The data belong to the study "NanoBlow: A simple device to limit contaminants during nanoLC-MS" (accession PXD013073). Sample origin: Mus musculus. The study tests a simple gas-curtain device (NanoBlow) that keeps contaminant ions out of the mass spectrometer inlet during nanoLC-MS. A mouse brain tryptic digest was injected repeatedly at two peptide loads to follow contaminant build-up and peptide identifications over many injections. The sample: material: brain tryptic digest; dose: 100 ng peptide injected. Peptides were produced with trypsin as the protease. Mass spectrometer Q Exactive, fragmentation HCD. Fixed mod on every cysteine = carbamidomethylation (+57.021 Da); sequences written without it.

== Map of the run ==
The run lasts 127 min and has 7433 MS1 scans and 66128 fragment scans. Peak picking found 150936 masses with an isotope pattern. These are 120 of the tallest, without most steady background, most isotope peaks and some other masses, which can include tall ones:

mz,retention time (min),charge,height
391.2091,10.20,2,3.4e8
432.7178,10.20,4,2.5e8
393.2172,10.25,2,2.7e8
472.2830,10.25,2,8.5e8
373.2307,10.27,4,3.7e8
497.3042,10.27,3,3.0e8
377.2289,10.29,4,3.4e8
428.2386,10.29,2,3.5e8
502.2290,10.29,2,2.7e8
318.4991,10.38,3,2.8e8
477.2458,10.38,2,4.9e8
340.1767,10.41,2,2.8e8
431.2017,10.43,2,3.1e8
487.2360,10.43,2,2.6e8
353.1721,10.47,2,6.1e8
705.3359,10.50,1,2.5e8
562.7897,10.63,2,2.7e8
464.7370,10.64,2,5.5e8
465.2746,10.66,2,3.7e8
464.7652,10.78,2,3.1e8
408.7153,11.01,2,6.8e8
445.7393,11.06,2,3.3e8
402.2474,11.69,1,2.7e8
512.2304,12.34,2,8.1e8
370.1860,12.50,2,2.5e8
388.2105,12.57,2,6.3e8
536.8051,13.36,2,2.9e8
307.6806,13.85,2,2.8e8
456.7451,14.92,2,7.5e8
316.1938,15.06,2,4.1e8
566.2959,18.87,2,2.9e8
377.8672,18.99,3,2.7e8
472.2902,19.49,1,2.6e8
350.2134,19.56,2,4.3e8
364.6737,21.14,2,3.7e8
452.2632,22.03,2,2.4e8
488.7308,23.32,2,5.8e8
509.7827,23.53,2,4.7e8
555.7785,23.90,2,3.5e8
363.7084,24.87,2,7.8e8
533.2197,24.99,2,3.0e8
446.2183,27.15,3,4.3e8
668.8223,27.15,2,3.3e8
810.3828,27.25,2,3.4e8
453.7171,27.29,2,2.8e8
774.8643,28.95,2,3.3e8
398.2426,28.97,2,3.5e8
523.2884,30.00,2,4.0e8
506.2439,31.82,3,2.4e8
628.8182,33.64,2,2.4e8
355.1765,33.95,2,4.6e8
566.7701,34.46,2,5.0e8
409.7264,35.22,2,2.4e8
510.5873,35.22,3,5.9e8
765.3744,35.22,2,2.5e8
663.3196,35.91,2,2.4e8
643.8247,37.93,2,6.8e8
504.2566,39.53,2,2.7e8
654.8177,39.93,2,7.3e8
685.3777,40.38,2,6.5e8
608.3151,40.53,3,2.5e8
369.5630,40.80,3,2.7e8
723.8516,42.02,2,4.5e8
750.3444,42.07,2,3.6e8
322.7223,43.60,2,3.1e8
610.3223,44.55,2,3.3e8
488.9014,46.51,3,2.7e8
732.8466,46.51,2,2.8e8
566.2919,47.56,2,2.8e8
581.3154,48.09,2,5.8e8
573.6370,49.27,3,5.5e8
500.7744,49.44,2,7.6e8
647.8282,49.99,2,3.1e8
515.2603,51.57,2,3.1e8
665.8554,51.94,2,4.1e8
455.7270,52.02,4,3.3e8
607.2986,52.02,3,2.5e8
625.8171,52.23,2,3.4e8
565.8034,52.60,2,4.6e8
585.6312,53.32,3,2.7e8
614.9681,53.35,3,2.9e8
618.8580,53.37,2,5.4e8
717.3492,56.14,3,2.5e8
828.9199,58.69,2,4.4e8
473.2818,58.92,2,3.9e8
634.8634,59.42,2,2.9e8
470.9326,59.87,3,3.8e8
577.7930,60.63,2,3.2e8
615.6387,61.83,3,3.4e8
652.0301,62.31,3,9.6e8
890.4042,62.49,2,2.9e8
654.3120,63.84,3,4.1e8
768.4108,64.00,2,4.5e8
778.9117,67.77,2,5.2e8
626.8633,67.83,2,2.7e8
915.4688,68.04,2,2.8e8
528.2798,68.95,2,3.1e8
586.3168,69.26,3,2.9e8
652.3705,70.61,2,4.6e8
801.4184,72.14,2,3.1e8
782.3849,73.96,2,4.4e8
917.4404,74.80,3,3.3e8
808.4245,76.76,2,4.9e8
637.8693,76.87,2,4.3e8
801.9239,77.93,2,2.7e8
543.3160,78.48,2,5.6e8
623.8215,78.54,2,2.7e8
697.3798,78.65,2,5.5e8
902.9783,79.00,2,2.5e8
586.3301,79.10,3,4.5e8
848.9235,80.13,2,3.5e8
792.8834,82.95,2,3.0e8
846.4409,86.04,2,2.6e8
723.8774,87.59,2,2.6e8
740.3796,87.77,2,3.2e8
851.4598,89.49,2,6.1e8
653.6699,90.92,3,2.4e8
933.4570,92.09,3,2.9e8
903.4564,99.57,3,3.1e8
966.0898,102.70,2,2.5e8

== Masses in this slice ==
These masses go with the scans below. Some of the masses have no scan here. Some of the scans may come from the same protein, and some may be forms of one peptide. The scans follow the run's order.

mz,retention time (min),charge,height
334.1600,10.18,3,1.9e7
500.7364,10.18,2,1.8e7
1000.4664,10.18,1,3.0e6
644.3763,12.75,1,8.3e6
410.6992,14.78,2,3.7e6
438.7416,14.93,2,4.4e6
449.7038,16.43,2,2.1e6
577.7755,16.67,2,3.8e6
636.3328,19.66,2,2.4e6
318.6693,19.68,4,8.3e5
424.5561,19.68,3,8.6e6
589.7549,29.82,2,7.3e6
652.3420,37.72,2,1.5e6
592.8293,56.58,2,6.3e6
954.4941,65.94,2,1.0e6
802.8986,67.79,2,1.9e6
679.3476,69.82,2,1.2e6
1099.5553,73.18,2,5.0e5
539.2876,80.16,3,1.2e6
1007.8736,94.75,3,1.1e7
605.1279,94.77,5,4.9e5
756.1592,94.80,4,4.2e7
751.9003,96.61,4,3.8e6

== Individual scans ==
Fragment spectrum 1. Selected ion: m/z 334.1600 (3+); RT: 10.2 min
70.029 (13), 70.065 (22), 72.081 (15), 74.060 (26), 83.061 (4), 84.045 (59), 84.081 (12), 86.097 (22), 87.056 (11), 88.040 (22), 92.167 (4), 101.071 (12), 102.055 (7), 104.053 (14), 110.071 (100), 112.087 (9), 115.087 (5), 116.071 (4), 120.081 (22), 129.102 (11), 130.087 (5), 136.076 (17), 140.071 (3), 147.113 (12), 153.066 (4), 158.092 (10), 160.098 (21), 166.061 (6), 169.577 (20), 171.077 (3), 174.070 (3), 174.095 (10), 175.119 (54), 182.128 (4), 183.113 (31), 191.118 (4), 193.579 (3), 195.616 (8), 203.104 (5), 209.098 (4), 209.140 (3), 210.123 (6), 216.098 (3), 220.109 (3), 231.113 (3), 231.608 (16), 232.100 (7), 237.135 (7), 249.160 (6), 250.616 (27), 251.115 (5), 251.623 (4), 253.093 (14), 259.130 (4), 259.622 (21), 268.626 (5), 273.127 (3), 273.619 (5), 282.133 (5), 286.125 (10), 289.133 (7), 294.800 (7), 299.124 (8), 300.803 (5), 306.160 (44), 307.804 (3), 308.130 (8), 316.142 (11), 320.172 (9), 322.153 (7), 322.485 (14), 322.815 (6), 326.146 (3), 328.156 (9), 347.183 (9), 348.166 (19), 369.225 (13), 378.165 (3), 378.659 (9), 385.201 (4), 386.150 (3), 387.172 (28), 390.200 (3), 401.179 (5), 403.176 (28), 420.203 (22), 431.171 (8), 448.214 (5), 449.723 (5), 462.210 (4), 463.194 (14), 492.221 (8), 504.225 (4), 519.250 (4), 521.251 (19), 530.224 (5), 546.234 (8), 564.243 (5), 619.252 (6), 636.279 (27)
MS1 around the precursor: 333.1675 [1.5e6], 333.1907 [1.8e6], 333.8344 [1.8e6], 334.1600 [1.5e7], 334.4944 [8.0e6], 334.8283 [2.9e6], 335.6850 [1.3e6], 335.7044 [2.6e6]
Peak annotations:
72.081 → immonium V
74.060 → immonium T
84.045 → immonium Q-NH3
87.056 → immonium N
88.040 → immonium D
101.071 → a1+
104.053 → immonium M
110.071 → immonium H
112.087 → immonium R-NH3
158.092 → y1-NH3+
174.095 → b3-H2O++
175.119 → y1+
209.140 → internal-VH-CO
210.123 → b2-H2O+
216.098 → internal-TN
231.608 → b4-H2O++
232.100 → b4-NH3++
237.135 → internal-VH
253.093 → internal-HD
282.133 → b5-H2O++
289.133 → y2-NH3+
306.160 → y2+
328.156 → prec-H2O+++
347.183 → b3-H2O+
348.166 → b3-NH3+
378.165 → y6-H2O++
378.659 → y6-NH3++
387.172 → y6++
403.176 → y3-NH3+
420.203 → y3+
462.210 → b4-H2O+
463.194 → b4-NH3+
504.225 → y4-NH3+
521.251 → y4+
564.243 → b5-NH3+
619.252 → y5-NH3+
636.279 → y5+
Call: QVHDTNMR
Confidence: 99%
Next best: nothing close
Source protein: Synaptic vesicle glycoprotein 2A (Sv2a, Q9JIS5) (or a close relative)

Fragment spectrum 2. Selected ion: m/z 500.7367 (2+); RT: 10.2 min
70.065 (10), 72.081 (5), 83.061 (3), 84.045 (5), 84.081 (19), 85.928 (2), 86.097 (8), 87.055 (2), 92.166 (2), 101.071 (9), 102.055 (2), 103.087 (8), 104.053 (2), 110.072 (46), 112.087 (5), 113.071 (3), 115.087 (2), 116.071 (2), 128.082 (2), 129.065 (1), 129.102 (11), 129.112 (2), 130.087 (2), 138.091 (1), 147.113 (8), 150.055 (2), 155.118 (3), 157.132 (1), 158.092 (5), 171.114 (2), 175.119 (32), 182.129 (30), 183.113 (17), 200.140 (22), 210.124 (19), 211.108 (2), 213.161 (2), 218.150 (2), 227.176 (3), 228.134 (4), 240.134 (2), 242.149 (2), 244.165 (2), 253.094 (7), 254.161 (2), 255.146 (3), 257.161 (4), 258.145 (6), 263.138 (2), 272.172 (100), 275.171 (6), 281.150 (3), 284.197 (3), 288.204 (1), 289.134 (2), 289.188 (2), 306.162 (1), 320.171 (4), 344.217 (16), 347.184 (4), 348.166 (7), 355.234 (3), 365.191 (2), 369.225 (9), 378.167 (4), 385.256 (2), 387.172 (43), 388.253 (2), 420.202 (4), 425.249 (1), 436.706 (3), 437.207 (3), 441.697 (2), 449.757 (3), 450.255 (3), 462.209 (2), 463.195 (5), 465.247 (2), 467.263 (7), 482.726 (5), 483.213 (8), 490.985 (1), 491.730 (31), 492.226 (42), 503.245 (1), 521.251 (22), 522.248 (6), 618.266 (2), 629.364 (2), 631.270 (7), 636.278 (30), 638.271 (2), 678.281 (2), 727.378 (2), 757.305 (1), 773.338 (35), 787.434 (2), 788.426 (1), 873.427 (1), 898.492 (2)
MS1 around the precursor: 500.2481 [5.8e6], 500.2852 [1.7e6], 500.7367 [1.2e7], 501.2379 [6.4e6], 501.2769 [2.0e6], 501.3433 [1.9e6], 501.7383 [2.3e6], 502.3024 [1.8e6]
Same neutral mass as scan 1, at another charge and at about the same time. The peaks in common include scan 1's y1+, y2+, y3+, y4+, y5+ and y6++.
Peak annotations:
72.081 → immonium V
84.045 → immonium Q-NH3
87.055 → immonium N
101.071 → a1+
104.053 → immonium M
110.072 → immonium H
112.087 → immonium R-NH3
129.112 → immonium R
158.092 → y1-NH3+
175.119 → y1+
200.140 → a2+
210.124 → b2-H2O+
211.108 → b2-NH3+
228.134 → b2+
253.094 → internal-HD
289.134 → y2-NH3+
306.162 → y2+
347.184 → b3-H2O+
348.166 → b3-NH3+
365.191 → b3+
378.167 → y6-H2O++
387.172 → y6++
420.202 → y3+
436.706 → y7++
437.207 → y7++ 13C
462.209 → b4-H2O+
463.195 → b4-NH3+
491.730 → prec-H2O++
492.226 → prec-NH3++
503.245 → y4-H2O+
521.251 → y4+
618.266 → y5-H2O+
636.278 → y5+
678.281 → b6-NH3+
773.338 → y6+
Call: QVHDTNMR
Confidence: 99%
Next best: nothing close
Source protein: Synaptic vesicle glycoprotein 2A (Sv2a, Q9JIS5) (or a close relative)

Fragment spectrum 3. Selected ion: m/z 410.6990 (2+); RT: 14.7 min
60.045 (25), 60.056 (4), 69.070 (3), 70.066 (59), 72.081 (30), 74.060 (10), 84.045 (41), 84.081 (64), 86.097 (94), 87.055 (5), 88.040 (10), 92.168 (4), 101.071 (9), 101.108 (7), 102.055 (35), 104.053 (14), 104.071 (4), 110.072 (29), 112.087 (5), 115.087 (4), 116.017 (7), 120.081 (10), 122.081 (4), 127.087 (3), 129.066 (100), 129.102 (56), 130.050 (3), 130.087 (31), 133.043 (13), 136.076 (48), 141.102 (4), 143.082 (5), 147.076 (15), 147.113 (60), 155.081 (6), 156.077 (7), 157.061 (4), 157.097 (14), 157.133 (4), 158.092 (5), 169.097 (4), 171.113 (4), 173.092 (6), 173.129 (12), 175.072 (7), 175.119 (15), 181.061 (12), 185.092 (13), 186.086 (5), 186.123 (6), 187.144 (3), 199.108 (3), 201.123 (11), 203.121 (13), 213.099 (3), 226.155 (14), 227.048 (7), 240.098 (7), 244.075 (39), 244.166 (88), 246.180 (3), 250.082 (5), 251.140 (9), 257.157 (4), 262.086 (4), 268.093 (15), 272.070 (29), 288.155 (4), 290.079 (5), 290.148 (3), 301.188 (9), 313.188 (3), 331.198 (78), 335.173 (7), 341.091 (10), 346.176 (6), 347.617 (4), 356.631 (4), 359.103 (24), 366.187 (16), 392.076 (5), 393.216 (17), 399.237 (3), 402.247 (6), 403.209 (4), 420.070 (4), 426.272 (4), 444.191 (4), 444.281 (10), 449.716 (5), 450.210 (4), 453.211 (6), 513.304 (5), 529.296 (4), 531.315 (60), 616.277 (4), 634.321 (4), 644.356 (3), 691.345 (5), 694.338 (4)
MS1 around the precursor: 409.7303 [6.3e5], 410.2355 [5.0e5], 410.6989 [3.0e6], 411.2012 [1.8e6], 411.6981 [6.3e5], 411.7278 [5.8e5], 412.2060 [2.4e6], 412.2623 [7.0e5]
Peak annotations:
60.045 → immonium S
70.066 → immonium P
84.045 → immonium E-H2O
84.081 → immonium K-NH3
86.097 → immonium L/I
101.108 → immonium K
102.055 → a1+
129.102 → y1-H2O+
130.087 → y1-NH3+
133.043 → immonium C(cam)
147.113 → y1+
226.155 → y2-H2O+
244.166 → y2+
257.157 → y5-H2O++
262.086 → a2+
272.070 → b2-H2O+
288.155 → internal-SLS
290.079 → b2+
313.188 → y3-H2O+
331.198 → y3+
346.176 → y6++
359.103 → b3-H2O+
426.272 → y4-H2O+
444.281 → y4+
513.304 → y5-H2O+
531.315 → y5+
691.345 → y6+
Call: ECSLSPK
Confidence: 99%
Next best: nothing close
Source protein: Dematin (Dmtn, Q9WV69)

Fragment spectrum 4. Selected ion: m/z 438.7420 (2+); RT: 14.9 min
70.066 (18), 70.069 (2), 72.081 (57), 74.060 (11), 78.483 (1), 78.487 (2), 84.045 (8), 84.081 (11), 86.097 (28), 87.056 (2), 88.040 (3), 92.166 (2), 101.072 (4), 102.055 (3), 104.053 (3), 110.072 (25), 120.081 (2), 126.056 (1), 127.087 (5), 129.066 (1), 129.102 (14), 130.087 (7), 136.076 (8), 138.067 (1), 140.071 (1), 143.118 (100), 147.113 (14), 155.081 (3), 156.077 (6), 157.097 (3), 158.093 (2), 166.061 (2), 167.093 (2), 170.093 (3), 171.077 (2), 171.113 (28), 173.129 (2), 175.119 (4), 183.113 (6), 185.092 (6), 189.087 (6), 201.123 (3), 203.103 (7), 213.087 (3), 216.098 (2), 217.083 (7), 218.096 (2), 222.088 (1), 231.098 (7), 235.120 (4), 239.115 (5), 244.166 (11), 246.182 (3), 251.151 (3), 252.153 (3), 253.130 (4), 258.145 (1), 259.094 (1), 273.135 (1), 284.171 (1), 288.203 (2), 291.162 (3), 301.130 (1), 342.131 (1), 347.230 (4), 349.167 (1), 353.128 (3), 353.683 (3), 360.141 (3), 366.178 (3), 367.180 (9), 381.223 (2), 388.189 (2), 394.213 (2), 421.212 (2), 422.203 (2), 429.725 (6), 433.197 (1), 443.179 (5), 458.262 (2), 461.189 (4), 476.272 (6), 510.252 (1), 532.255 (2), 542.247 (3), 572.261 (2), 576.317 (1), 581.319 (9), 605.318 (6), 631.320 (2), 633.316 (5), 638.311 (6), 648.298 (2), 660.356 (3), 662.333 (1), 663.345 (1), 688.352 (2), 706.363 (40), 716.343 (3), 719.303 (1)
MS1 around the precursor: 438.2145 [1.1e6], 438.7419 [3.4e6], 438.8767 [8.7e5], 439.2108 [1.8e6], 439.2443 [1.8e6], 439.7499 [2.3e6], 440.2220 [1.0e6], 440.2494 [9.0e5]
Peak annotations:
72.081 → immonium V
74.060 → immonium T
84.045 → immonium E-H2O
84.081 → immonium K-NH3
102.055 → immonium E
129.102 → y1-H2O+
130.087 → y1-NH3+
143.118 → a2+
147.113 → y1+
171.113 → b2+
173.129 → internal-VT-CO
183.113 → internal-VT-H2O
201.123 → internal-VT
203.103 → internal-TE-CO
213.087 → internal-TE-H2O
231.098 → internal-TE
244.166 → a3+
246.182 → y2+
259.094 → internal-EE
342.131 → internal-TEE-H2O
347.230 → y3+
353.683 → y6++
360.141 → internal-TEE
394.213 → y7-H2O++
458.262 → y4-H2O+
461.189 → internal-TEET
476.272 → y4+
605.318 → y5+
688.352 → y6-H2O+
706.363 → y6+
Call: AVTEETVK
Confidence: 99%
Next best: nothing close
Source protein: Tryptophan--tRNA ligase, cytoplasmic (Wars1, P32921)

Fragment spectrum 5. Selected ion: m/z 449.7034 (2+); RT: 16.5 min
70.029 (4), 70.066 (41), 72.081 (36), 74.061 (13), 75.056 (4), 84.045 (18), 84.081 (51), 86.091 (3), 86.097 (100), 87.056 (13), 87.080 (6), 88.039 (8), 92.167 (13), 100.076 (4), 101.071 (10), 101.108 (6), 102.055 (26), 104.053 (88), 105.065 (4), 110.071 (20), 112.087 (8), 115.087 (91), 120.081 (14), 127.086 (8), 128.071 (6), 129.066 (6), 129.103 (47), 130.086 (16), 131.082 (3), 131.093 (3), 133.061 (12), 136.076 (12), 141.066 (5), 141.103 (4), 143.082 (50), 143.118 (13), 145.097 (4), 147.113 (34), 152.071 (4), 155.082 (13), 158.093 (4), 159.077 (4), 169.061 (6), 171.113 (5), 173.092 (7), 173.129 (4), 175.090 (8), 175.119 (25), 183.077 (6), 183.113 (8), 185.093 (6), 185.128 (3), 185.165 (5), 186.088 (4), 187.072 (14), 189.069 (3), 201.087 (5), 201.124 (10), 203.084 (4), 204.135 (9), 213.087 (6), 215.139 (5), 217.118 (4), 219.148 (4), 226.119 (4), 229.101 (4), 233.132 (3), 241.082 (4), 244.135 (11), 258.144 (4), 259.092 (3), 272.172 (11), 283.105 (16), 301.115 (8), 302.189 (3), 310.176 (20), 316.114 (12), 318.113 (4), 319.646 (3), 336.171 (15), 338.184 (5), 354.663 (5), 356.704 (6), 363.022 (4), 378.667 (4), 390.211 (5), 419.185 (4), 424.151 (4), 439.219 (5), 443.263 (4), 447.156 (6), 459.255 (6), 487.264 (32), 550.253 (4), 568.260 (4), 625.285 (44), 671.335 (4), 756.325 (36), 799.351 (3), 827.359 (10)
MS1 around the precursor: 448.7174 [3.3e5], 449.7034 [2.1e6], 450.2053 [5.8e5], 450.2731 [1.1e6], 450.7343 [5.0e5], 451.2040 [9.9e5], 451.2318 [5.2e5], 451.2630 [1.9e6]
Peak annotations:
84.045 → immonium E-H2O
84.081 → immonium K-NH3
101.108 → immonium K
102.055 → immonium E
104.053 → immonium M
115.087 → a2+
129.103 → y1-H2O+
130.086 → y1-NH3+
136.076 → immonium Y
143.082 → b2+
147.113 → y1+
310.176 → y2+
316.114 → internal-GEE
318.113 → internal-MGE
378.667 → y6++
439.219 → y3+
447.156 → internal-MGEE
550.253 → y4-H2O+
568.260 → y4+
625.285 → y5+
756.325 → y6+
827.359 → y7+
Call: AAMGEEYK
Confidence: 99%
Next best: nothing close
Source protein: Tryptophan--tRNA ligase, cytoplasmic (Wars1, P32921)

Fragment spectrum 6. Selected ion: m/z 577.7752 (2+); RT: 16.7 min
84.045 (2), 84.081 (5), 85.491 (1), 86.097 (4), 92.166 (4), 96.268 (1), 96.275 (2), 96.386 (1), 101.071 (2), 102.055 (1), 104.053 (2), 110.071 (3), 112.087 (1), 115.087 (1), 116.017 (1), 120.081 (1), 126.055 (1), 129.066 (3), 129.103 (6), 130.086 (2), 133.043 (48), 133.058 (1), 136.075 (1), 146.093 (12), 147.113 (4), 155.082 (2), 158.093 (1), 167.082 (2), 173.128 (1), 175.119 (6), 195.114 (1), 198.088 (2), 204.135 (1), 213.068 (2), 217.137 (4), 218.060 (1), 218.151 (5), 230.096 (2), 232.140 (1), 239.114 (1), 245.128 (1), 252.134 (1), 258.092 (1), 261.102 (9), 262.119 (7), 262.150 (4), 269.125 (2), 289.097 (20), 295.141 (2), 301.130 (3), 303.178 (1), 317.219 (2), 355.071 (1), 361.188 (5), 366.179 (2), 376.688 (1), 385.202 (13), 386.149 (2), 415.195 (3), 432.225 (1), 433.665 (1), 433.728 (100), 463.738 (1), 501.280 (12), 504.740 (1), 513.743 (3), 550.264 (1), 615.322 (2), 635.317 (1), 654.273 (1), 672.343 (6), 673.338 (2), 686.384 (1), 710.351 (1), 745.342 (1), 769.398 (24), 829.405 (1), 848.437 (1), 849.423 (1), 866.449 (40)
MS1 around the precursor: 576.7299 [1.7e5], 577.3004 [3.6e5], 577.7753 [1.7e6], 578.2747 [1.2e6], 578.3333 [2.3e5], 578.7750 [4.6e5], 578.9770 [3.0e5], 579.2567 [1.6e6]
Peak annotations:
101.071 → a2+
112.087 → immonium R-NH3
129.066 → b2+
133.043 → immonium C(cam)
155.082 → internal-PG
158.093 → y1-NH3+
175.119 → y1+
195.114 → internal-PP
218.060 → internal-GC
230.096 → internal-CP-CO
232.140 → y2+
252.134 → internal-PPG
258.092 → internal-CP
261.102 → a3+
269.125 → internal-PGN
289.097 → b3+
303.178 → y3+
366.179 → internal-PPGN
376.688 → y8-NH3++
385.202 → y8++
386.149 → b4+
433.728 → y9++
501.280 → y5+
504.740 → y10-H2O++
513.743 → y10++
615.322 → y6+
654.273 → b7+
672.343 → y7+
769.398 → y8+
848.437 → y9-H2O+
849.423 → y9-NH3+
866.449 → y9+
Call: AGCPPGNPTAGR
Confidence: 99%
Next best: nothing close
Source protein: Tryptophan--tRNA ligase, cytoplasmic (Wars1, P32921)

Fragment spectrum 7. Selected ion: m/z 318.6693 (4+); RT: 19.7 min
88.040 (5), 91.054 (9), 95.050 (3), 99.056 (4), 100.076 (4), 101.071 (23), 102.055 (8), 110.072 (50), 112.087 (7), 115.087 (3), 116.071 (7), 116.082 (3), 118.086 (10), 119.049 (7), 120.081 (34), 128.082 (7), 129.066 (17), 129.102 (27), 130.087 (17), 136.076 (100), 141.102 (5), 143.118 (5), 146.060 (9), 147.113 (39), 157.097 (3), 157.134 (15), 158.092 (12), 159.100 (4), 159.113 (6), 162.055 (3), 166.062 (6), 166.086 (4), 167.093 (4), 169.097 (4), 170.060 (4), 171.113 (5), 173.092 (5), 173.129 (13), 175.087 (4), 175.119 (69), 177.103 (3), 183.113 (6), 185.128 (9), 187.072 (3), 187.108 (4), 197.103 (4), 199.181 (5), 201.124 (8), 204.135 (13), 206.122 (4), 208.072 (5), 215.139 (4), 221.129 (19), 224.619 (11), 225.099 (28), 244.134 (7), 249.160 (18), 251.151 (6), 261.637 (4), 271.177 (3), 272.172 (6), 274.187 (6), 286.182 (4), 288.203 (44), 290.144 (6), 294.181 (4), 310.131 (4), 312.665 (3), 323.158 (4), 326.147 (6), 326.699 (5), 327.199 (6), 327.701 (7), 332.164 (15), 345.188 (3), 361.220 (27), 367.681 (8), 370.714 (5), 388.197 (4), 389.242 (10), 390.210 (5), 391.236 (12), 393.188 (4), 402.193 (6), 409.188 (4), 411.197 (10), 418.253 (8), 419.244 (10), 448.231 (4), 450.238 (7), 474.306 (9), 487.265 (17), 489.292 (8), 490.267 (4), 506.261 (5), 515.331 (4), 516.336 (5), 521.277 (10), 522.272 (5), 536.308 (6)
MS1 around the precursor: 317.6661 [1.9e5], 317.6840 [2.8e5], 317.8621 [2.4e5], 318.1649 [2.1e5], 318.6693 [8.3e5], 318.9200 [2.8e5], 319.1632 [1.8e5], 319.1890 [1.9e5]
Peak annotations:
110.072 → immonium H
112.087 → immonium R-NH3
136.076 → immonium Y
158.092 → y1-NH3+
175.119 → y1+
197.103 → a2+
225.099 → b2+
271.177 → y2-NH3+
288.203 → y2+
323.158 → b6-H2O++
326.147 → b3+
332.164 → b6++
367.681 → b7++
402.193 → b8-H2O++
411.197 → b8++
521.277 → y4-NH3+
Call: SHTLSHASYLR
Confidence: 99%
Next best: nothing close
Source protein: Ankyrin-2 (Ank2, Q8C8R3)

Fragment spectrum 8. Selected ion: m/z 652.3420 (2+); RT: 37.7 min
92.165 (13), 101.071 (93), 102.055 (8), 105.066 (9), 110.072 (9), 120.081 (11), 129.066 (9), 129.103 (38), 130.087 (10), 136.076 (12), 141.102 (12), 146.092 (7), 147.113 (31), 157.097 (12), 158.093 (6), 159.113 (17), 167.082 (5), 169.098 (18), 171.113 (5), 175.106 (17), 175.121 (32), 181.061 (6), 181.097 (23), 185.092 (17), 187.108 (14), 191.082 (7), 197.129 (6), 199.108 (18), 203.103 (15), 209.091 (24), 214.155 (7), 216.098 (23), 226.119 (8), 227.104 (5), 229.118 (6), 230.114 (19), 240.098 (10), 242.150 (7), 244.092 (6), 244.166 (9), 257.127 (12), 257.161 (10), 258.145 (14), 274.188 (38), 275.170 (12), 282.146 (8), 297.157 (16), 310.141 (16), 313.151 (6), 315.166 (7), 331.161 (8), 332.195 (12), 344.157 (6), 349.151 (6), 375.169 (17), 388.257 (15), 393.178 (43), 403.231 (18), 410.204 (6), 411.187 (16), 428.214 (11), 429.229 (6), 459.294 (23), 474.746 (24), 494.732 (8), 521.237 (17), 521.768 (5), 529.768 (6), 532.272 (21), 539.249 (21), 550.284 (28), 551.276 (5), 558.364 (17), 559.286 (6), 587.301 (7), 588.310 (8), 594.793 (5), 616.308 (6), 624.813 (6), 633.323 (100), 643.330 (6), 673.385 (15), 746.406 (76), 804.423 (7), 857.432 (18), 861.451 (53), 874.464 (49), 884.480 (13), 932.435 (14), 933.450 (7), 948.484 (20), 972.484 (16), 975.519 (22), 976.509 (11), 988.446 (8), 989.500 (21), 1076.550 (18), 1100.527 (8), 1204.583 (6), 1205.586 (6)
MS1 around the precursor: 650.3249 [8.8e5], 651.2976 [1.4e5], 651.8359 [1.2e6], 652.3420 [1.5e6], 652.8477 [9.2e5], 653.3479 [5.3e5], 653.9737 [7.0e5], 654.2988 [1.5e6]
Peak annotations:
101.071 → immonium Q
129.103 → y1-H2O+
130.087 → y1-NH3+
147.113 → y1+
159.113 → a2+
169.098 → b2-H2O+
187.108 → b2+
257.161 → y2-H2O+
258.145 → y2-NH3+
275.170 → y2+
297.157 → b3-H2O+
315.166 → b3+
344.157 → internal-SQQ
388.257 → y3+
459.294 → y4+
550.284 → y10-H2O++
558.364 → y5+
559.286 → y10++
643.330 → prec-H2O++
673.385 → y6+
804.423 → y7+
861.451 → y8+
972.484 → y9-NH3+
989.500 → y9+
1100.527 → y10-NH3+
1204.583 → y11+
1205.586 → y11+ 13C
Call: VSQQGMDVALQK
Confidence: 99%
Next best: nothing close
Source protein: Glutamate receptor ionotropic, delta-2 (Grid2, Q61625)

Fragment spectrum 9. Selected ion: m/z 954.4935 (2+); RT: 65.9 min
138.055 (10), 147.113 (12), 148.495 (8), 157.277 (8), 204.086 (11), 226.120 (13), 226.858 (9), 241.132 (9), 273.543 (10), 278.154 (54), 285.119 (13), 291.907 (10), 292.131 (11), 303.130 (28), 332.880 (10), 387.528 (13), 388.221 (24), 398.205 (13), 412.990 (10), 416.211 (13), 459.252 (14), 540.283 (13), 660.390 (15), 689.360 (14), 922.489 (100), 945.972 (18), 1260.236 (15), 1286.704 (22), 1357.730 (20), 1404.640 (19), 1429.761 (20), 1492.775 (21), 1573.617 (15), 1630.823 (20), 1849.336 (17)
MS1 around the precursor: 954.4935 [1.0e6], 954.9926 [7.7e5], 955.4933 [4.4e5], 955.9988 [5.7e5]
Peak annotations:
147.113 → y1+
278.154 → y2+
285.119 → b4-H2O+
303.130 → b4+
388.221 → a5+
398.205 → b5-H2O+
416.211 → b5+
540.283 → b7-H2O+
922.489 → prec-CH4SO++
945.972 → prec-NH3++
1357.730 → y12-CH4SO+
1404.640 → b14+
1492.775 → y13+
1630.823 → b16+
Call: SGTGIAAM(+15.99)SVMRPELIMK
Confidence: 50%
Next best: SGTGIAAMSVM(+15.99)RPELIMK (35%)
Source protein: V-type proton ATPase 16 kDa proteolipid subunit c (Atp6v0c, P63082)

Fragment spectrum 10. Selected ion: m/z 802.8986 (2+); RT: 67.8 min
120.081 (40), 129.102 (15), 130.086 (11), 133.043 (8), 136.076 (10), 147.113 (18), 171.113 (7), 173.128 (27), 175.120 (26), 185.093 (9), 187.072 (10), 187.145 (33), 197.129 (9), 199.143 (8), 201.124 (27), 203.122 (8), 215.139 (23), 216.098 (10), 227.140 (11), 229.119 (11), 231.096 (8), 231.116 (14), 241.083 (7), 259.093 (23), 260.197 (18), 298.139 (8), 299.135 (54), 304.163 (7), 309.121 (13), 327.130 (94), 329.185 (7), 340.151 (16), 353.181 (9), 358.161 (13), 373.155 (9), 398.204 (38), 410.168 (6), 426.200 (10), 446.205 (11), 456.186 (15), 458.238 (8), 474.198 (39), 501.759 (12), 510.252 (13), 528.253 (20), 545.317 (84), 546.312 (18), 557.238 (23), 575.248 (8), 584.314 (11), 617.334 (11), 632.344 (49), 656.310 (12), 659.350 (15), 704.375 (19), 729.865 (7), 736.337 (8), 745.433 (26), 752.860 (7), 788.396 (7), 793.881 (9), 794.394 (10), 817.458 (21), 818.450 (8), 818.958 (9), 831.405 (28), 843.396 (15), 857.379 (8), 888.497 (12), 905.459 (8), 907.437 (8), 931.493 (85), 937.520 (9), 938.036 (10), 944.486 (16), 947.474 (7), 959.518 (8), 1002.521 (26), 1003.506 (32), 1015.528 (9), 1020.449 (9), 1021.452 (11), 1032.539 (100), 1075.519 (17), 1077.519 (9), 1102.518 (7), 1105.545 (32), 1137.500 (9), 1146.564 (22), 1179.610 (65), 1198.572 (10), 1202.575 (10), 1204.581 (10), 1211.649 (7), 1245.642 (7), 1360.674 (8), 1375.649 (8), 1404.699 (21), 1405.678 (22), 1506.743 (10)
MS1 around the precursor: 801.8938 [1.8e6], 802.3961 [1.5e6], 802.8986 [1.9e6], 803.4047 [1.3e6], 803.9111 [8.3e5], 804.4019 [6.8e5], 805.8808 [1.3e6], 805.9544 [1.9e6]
Peak annotations:
120.081 → immonium F
129.102 → y1-H2O+
130.086 → y1-NH3+
147.113 → y1+
173.128 → a2+
201.124 → b2+
260.197 → y2+
298.139 → b3+
327.130 → internal-TN(-17.03)GA
373.155 → internal-SPGM
398.204 → a5+
426.200 → b5+
545.317 → y5+
632.344 → y6+
656.310 → b7-H2O+
745.433 → y7+
794.394 → prec-NH3++
931.493 → y9+
1032.539 → y10+
1179.610 → y11+
Call: VTN(-17.03)GAFTGEISPGMIK
Confidence: 75%
Next best: nothing close
Source protein: Triosephosphate isomerase (Tpi1, P17751), if the peptide is right

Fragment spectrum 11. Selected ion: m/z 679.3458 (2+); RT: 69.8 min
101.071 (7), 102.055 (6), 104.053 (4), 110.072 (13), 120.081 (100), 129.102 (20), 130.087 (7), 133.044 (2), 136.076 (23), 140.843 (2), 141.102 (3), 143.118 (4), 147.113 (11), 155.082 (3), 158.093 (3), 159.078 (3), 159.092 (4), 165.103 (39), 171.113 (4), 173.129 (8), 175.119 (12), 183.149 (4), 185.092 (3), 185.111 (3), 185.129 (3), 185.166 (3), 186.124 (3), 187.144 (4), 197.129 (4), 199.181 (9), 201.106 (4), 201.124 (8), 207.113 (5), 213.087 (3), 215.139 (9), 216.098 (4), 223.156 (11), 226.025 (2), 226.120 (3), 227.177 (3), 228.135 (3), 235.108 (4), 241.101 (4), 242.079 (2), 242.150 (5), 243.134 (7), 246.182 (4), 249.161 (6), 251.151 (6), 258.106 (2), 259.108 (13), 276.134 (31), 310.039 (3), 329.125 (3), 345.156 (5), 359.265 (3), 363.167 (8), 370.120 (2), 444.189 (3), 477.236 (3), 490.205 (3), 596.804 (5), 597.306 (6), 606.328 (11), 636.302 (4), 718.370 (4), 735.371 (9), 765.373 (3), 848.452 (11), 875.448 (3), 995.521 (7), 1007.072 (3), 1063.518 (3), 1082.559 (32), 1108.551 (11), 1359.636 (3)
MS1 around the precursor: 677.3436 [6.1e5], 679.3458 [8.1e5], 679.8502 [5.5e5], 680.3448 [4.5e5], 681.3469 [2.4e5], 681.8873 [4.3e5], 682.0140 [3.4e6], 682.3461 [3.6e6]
Peak annotations:
101.071 → immonium Q
102.055 → immonium E
120.081 → immonium F
129.102 → y1-H2O+
130.087 → y1-NH3+
133.044 → immonium C(cam)
147.113 → y1+
207.113 → internal-SF-CO
215.139 → internal-IE-CO
216.098 → internal-QS
235.108 → internal-SF
243.134 → internal-IE
246.182 → y2+
259.108 → b2-NH3+
276.134 → b2+
345.156 → b3-H2O+
359.265 → y3+
363.167 → b3+
477.236 → internal-SFIE
596.804 → y10-H2O++
597.306 → y10-H2O++ 13C
606.328 → y5+
735.371 → y6+
848.452 → y7+
995.521 → y8+
1082.559 → y9+
Call: FQSFIESCLVK
Confidence: 99%
Next best: nothing close
Source protein: Traf2 and NCK-interacting protein kinase (Tnik, P83510)

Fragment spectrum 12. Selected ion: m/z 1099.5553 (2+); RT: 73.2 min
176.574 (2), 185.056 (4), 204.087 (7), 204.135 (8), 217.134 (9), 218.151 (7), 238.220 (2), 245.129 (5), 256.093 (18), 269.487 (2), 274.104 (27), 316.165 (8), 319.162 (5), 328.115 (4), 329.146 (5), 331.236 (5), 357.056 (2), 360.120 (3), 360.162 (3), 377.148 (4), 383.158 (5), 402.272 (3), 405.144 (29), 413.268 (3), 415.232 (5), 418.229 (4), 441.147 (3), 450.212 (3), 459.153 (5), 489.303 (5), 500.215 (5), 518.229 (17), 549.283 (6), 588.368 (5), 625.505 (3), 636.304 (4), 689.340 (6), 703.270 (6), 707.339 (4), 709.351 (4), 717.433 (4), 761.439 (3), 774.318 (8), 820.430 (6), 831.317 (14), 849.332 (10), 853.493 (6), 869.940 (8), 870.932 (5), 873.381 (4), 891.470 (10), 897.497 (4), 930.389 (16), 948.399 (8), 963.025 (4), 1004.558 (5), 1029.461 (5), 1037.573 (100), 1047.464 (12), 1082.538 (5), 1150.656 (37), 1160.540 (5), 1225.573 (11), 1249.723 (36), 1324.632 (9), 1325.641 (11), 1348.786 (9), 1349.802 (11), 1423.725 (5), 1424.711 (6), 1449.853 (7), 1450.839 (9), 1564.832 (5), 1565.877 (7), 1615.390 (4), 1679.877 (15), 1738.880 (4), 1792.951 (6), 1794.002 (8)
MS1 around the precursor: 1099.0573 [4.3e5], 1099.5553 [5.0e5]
Peak annotations:
185.056 → b2-H2O+
218.151 → y2+
256.093 → b3-H2O+
274.104 → b3+
331.236 → y3+
377.148 → a4+
402.272 → y4+
405.144 → b4+
450.212 → internal-PSHQ
489.303 → y5+
500.215 → b5-H2O+
518.229 → b5+
588.368 → y6+
831.317 → b8-H2O+
849.332 → b8+
853.493 → y8+
930.389 → b9-H2O+
948.399 → b9+
1029.461 → b10-H2O+
1037.573 → y10+
1047.464 → b10+
1150.656 → y11+
1160.540 → b11+
1249.723 → y12+
1348.786 → y13+
1449.853 → y14+
1679.877 → y16+
1792.951 → y17+
Call: DSAMIDDTVVIPSHQVSALAK via the M+1 peak
Confidence: 90%
Next best: nothing close
Source protein: Ankyrin-2 (Ank2, Q8C8R3)

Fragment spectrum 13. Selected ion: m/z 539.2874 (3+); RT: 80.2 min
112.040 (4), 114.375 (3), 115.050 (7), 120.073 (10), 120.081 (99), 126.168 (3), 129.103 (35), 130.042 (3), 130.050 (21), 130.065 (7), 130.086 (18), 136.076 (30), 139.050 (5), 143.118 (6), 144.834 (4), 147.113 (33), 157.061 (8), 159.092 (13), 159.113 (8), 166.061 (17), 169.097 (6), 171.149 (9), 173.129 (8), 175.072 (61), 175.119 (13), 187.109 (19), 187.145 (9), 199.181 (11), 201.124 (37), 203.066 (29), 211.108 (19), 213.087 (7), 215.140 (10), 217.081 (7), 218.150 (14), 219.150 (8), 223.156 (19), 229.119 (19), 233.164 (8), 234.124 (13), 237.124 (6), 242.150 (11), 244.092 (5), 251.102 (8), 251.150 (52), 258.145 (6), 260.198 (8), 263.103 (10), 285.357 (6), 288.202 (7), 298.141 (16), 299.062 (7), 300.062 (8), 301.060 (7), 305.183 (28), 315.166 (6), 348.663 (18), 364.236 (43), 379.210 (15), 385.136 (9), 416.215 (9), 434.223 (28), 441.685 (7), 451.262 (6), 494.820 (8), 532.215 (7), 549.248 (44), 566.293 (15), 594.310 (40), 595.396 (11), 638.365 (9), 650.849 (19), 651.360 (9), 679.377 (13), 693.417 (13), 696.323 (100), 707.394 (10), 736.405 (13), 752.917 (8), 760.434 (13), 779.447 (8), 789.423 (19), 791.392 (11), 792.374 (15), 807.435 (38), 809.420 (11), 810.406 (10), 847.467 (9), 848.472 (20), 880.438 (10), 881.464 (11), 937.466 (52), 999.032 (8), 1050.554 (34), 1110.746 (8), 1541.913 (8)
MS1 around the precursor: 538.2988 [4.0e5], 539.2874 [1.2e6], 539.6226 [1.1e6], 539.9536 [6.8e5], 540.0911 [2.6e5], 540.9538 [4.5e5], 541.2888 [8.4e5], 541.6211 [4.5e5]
Peak annotations:
120.081 → immonium F
129.103 → y1-H2O+
130.086 → y1-NH3+
147.113 → y1+
175.072 → a2+
201.124 → y2-NH3+
203.066 → b2+
217.081 → internal-ES
218.150 → y2+
223.156 → internal-IH-CO
242.150 → internal-IGA
251.150 → internal-IH
263.103 → internal-FD
298.141 → b3-H2O+
305.183 → y3+
348.663 → y6++
364.236 → internal-IIH
379.210 → internal-HIGA
416.215 → y4-H2O+
434.223 → y4+
532.215 → y5-NH3+
549.248 → y5+
566.293 → b5+
594.310 → y11++
650.849 → y12++
679.377 → b6+
696.323 → y6+
707.394 → y13++
736.405 → b7+
779.447 → a8+
789.423 → b8-H2O+
791.392 → y7-H2O+
792.374 → y7-NH3+
807.435 → b8+
880.438 → y8+
937.466 → y9+
1050.554 → y10+
Call: DSIIHIGAIFDESAK
Confidence: 99%
Next best: nothing close
Source protein: Glutamate receptor ionotropic, delta-2 (Grid2, Q61625)

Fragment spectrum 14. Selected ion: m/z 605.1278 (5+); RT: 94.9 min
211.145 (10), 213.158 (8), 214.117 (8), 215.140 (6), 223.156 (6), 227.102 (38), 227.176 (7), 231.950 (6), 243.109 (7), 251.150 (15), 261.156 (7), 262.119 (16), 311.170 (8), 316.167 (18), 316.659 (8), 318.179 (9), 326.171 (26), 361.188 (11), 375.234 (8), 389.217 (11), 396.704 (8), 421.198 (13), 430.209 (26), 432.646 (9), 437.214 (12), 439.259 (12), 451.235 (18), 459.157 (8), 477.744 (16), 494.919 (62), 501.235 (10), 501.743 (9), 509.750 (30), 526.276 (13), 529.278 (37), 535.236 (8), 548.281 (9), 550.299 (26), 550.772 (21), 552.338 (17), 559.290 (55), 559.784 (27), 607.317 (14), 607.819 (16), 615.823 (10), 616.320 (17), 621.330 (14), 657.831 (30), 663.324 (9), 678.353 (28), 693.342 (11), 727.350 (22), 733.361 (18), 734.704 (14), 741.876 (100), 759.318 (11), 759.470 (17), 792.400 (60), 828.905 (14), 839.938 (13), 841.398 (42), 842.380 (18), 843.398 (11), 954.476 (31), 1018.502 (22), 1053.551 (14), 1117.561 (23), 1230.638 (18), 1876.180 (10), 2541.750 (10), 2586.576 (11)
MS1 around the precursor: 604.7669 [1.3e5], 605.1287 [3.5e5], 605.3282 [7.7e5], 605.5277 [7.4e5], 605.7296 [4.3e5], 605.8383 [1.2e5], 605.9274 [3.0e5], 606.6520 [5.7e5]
Peak annotations:
211.145 → internal-LP
213.158 → internal-VI
214.117 → internal-NV
223.156 → a2+
227.102 → internal-PE
227.176 → internal-IL
243.109 → internal-AGN
251.150 → b2+
261.156 → y2+
262.119 → internal-FN
311.170 → b6++
316.167 → internal-PAF
318.179 → y3+
326.171 → internal-PEV
361.188 → internal-FNV
389.217 → y4+
396.704 → b8++
421.198 → y9++
430.209 → internal-PAFN
437.214 → b4+
477.744 → y10++
494.919 → y15+++
501.235 → b10-NH3++
509.750 → b10++
526.276 → y5+
529.278 → internal-PAFNV
550.299 → b5+
550.772 → b11-NH3++
552.338 → internal-PEVIL
559.290 → b11++
607.317 → b12-NH3++
607.819 → b12-NH3++ 13C
615.823 → b12++
621.330 → b6+
657.831 → y13++
678.353 → b7+
693.342 → y14++
727.350 → y8+
733.361 → y15-NH3++
741.876 → y15++
792.400 → b8+
839.938 → y17++
841.398 → y9+
954.476 → y10+
1018.502 → b10+
1053.551 → y11+
1117.561 → b11+
1230.638 → b12+
Call: HIADLAGNPEVILPVPAFNVINGGSHAGNK
Confidence: 99%
Next best: nothing close
Source protein: Alpha-enolase (Eno1, P17182)

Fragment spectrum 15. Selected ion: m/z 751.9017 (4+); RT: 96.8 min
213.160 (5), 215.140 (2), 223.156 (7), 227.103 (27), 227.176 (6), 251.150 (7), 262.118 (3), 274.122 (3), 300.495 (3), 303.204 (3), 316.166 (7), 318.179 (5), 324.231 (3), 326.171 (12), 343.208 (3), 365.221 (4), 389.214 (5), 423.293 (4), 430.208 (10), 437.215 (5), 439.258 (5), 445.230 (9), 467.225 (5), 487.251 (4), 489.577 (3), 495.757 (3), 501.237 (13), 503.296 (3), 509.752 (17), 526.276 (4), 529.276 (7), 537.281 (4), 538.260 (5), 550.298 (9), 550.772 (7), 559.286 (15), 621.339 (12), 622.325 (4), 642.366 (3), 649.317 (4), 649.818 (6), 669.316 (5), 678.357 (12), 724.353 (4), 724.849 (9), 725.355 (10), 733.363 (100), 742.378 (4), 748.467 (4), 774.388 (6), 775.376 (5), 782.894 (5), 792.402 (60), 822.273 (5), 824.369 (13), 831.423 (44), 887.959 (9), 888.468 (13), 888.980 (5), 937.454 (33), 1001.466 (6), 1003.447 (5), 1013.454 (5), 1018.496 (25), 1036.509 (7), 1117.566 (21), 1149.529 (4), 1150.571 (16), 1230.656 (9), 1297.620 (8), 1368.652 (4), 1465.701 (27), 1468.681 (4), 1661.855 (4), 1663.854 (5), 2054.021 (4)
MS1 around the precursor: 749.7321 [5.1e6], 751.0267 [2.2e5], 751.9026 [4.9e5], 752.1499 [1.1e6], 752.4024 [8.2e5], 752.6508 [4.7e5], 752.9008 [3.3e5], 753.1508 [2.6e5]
Against scan 14, this peptide measures about 17.02 Da lighter. Recurring here: scan 14's b10+, b10++, b11+, b11++, b12+, y3+, y4+ and y5+. Shifted by that mass, divided by the ion's charge: that scan's y9+ to 824.369, y10+ to 937.454, y11+ to 1036.509, y13++ to 649.317, y15++ to 733.363.
Peak annotations:
213.160 → internal-VI
223.156 → a2+
227.103 → internal-PE
227.176 → internal-IL
251.150 → b2+
262.118 → internal-FN
316.166 → internal-PAF
318.179 → y3+
324.231 → internal-ILP
326.171 → internal-PEV
365.221 → internal-PVPA
389.214 → y4+
430.208 → internal-PAFN
437.215 → b4+
439.258 → internal-PEVI
445.230 → b9++
501.237 → b10-NH3++
509.752 → b10++
526.276 → y5+
529.276 → internal-PAFNV
550.298 → b5+
550.772 → b11-NH3++
559.286 → b11++
621.339 → b6+
642.366 → internal-PAFNVI
649.317 → y13++
649.818 → y13++ 13C
678.357 → b7+
724.353 → y15-H2O++
724.849 → y15-NH3++
725.355 → y15-NH3++ 13C
733.363 → y15++
774.388 → b8-H2O+
775.376 → b8-NH3+
782.894 → y16++
792.402 → b8+
824.369 → y9+
831.423 → y17++
887.959 → y18++
888.468 → y18++ 13C
937.454 → y10+
1001.466 → b10-NH3+
1018.496 → b10+
1036.509 → y11+
1117.566 → b11+
1150.571 → y12+
1230.656 → b12+
1297.620 → y13+
1368.652 → y14+
1465.701 → y15+
1661.855 → y17+
Call: HIADLAGNPEVILPVPAFNVIN(-17.03)GGSHAGNK
Confidence: 70%
Next best: nothing close
Source protein: Alpha-enolase (Eno1, P17182), if the peptide is right

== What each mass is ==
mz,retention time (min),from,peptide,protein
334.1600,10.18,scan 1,QVHDTNMR,Sv2a (or a close relative)
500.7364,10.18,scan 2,QVHDTNMR,Sv2a (or a close relative)
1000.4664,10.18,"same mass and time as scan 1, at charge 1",QVHDTNMR,Sv2a (or a close relative)
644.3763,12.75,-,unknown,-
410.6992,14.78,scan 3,ECSLSPK,Dmtn
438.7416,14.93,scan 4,AVTEETVK,Wars1
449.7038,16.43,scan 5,AAMGEEYK,Wars1
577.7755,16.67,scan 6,AGCPPGNPTAGR,Wars1
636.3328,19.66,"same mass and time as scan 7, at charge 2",SHTLSHASYLR,Ank2
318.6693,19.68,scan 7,SHTLSHASYLR,Ank2
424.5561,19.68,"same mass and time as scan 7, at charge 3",SHTLSHASYLR,Ank2
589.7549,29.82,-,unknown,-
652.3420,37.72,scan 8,VSQQGMDVALQK,Grid2
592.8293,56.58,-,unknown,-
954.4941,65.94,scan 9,SGTGIAAM(+15.99)SVMRPELIMK (site uncertain),Atp6v0c
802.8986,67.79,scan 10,VTN(-17.03)GAFTGEISPGMIK (uncertain),"Tpi1, if the peptide is right"
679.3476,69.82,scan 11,FQSFIESCLVK,Tnik
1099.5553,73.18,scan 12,DSAMIDDTVVIPSHQVSALAK via the M+1 peak,Ank2
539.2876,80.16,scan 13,DSIIHIGAIFDESAK,Grid2
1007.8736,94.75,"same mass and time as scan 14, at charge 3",HIADLAGNPEVILPVPAFNVINGGSHAGNK,Eno1
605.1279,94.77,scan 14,HIADLAGNPEVILPVPAFNVINGGSHAGNK,Eno1
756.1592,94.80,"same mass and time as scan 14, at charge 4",HIADLAGNPEVILPVPAFNVINGGSHAGNK,Eno1
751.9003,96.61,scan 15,HIADLAGNPEVILPVPAFNVIN(-17.03)GGSHAGNK (uncertain),"Eno1, if the peptide is right"

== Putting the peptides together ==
- Scans 4, 5 and 6: 3 peptides of Tryptophan--tRNA ligase, cytoplasmic (Wars1, P32921). These scans cover residues 56-75 and 455-462 of its 481 residues.
- Scans 7 and 12: 2 peptides of Ankyrin-2 (Ank2, Q8C8R3). These scans cover residues 907-938 of its 3898 residues.
- Scans 8 and 13: 2 peptides of Glutamate receptor ionotropic, delta-2 (Grid2, Q61625). These scans cover residues 24-38 and 188-199 of its 1007 residues.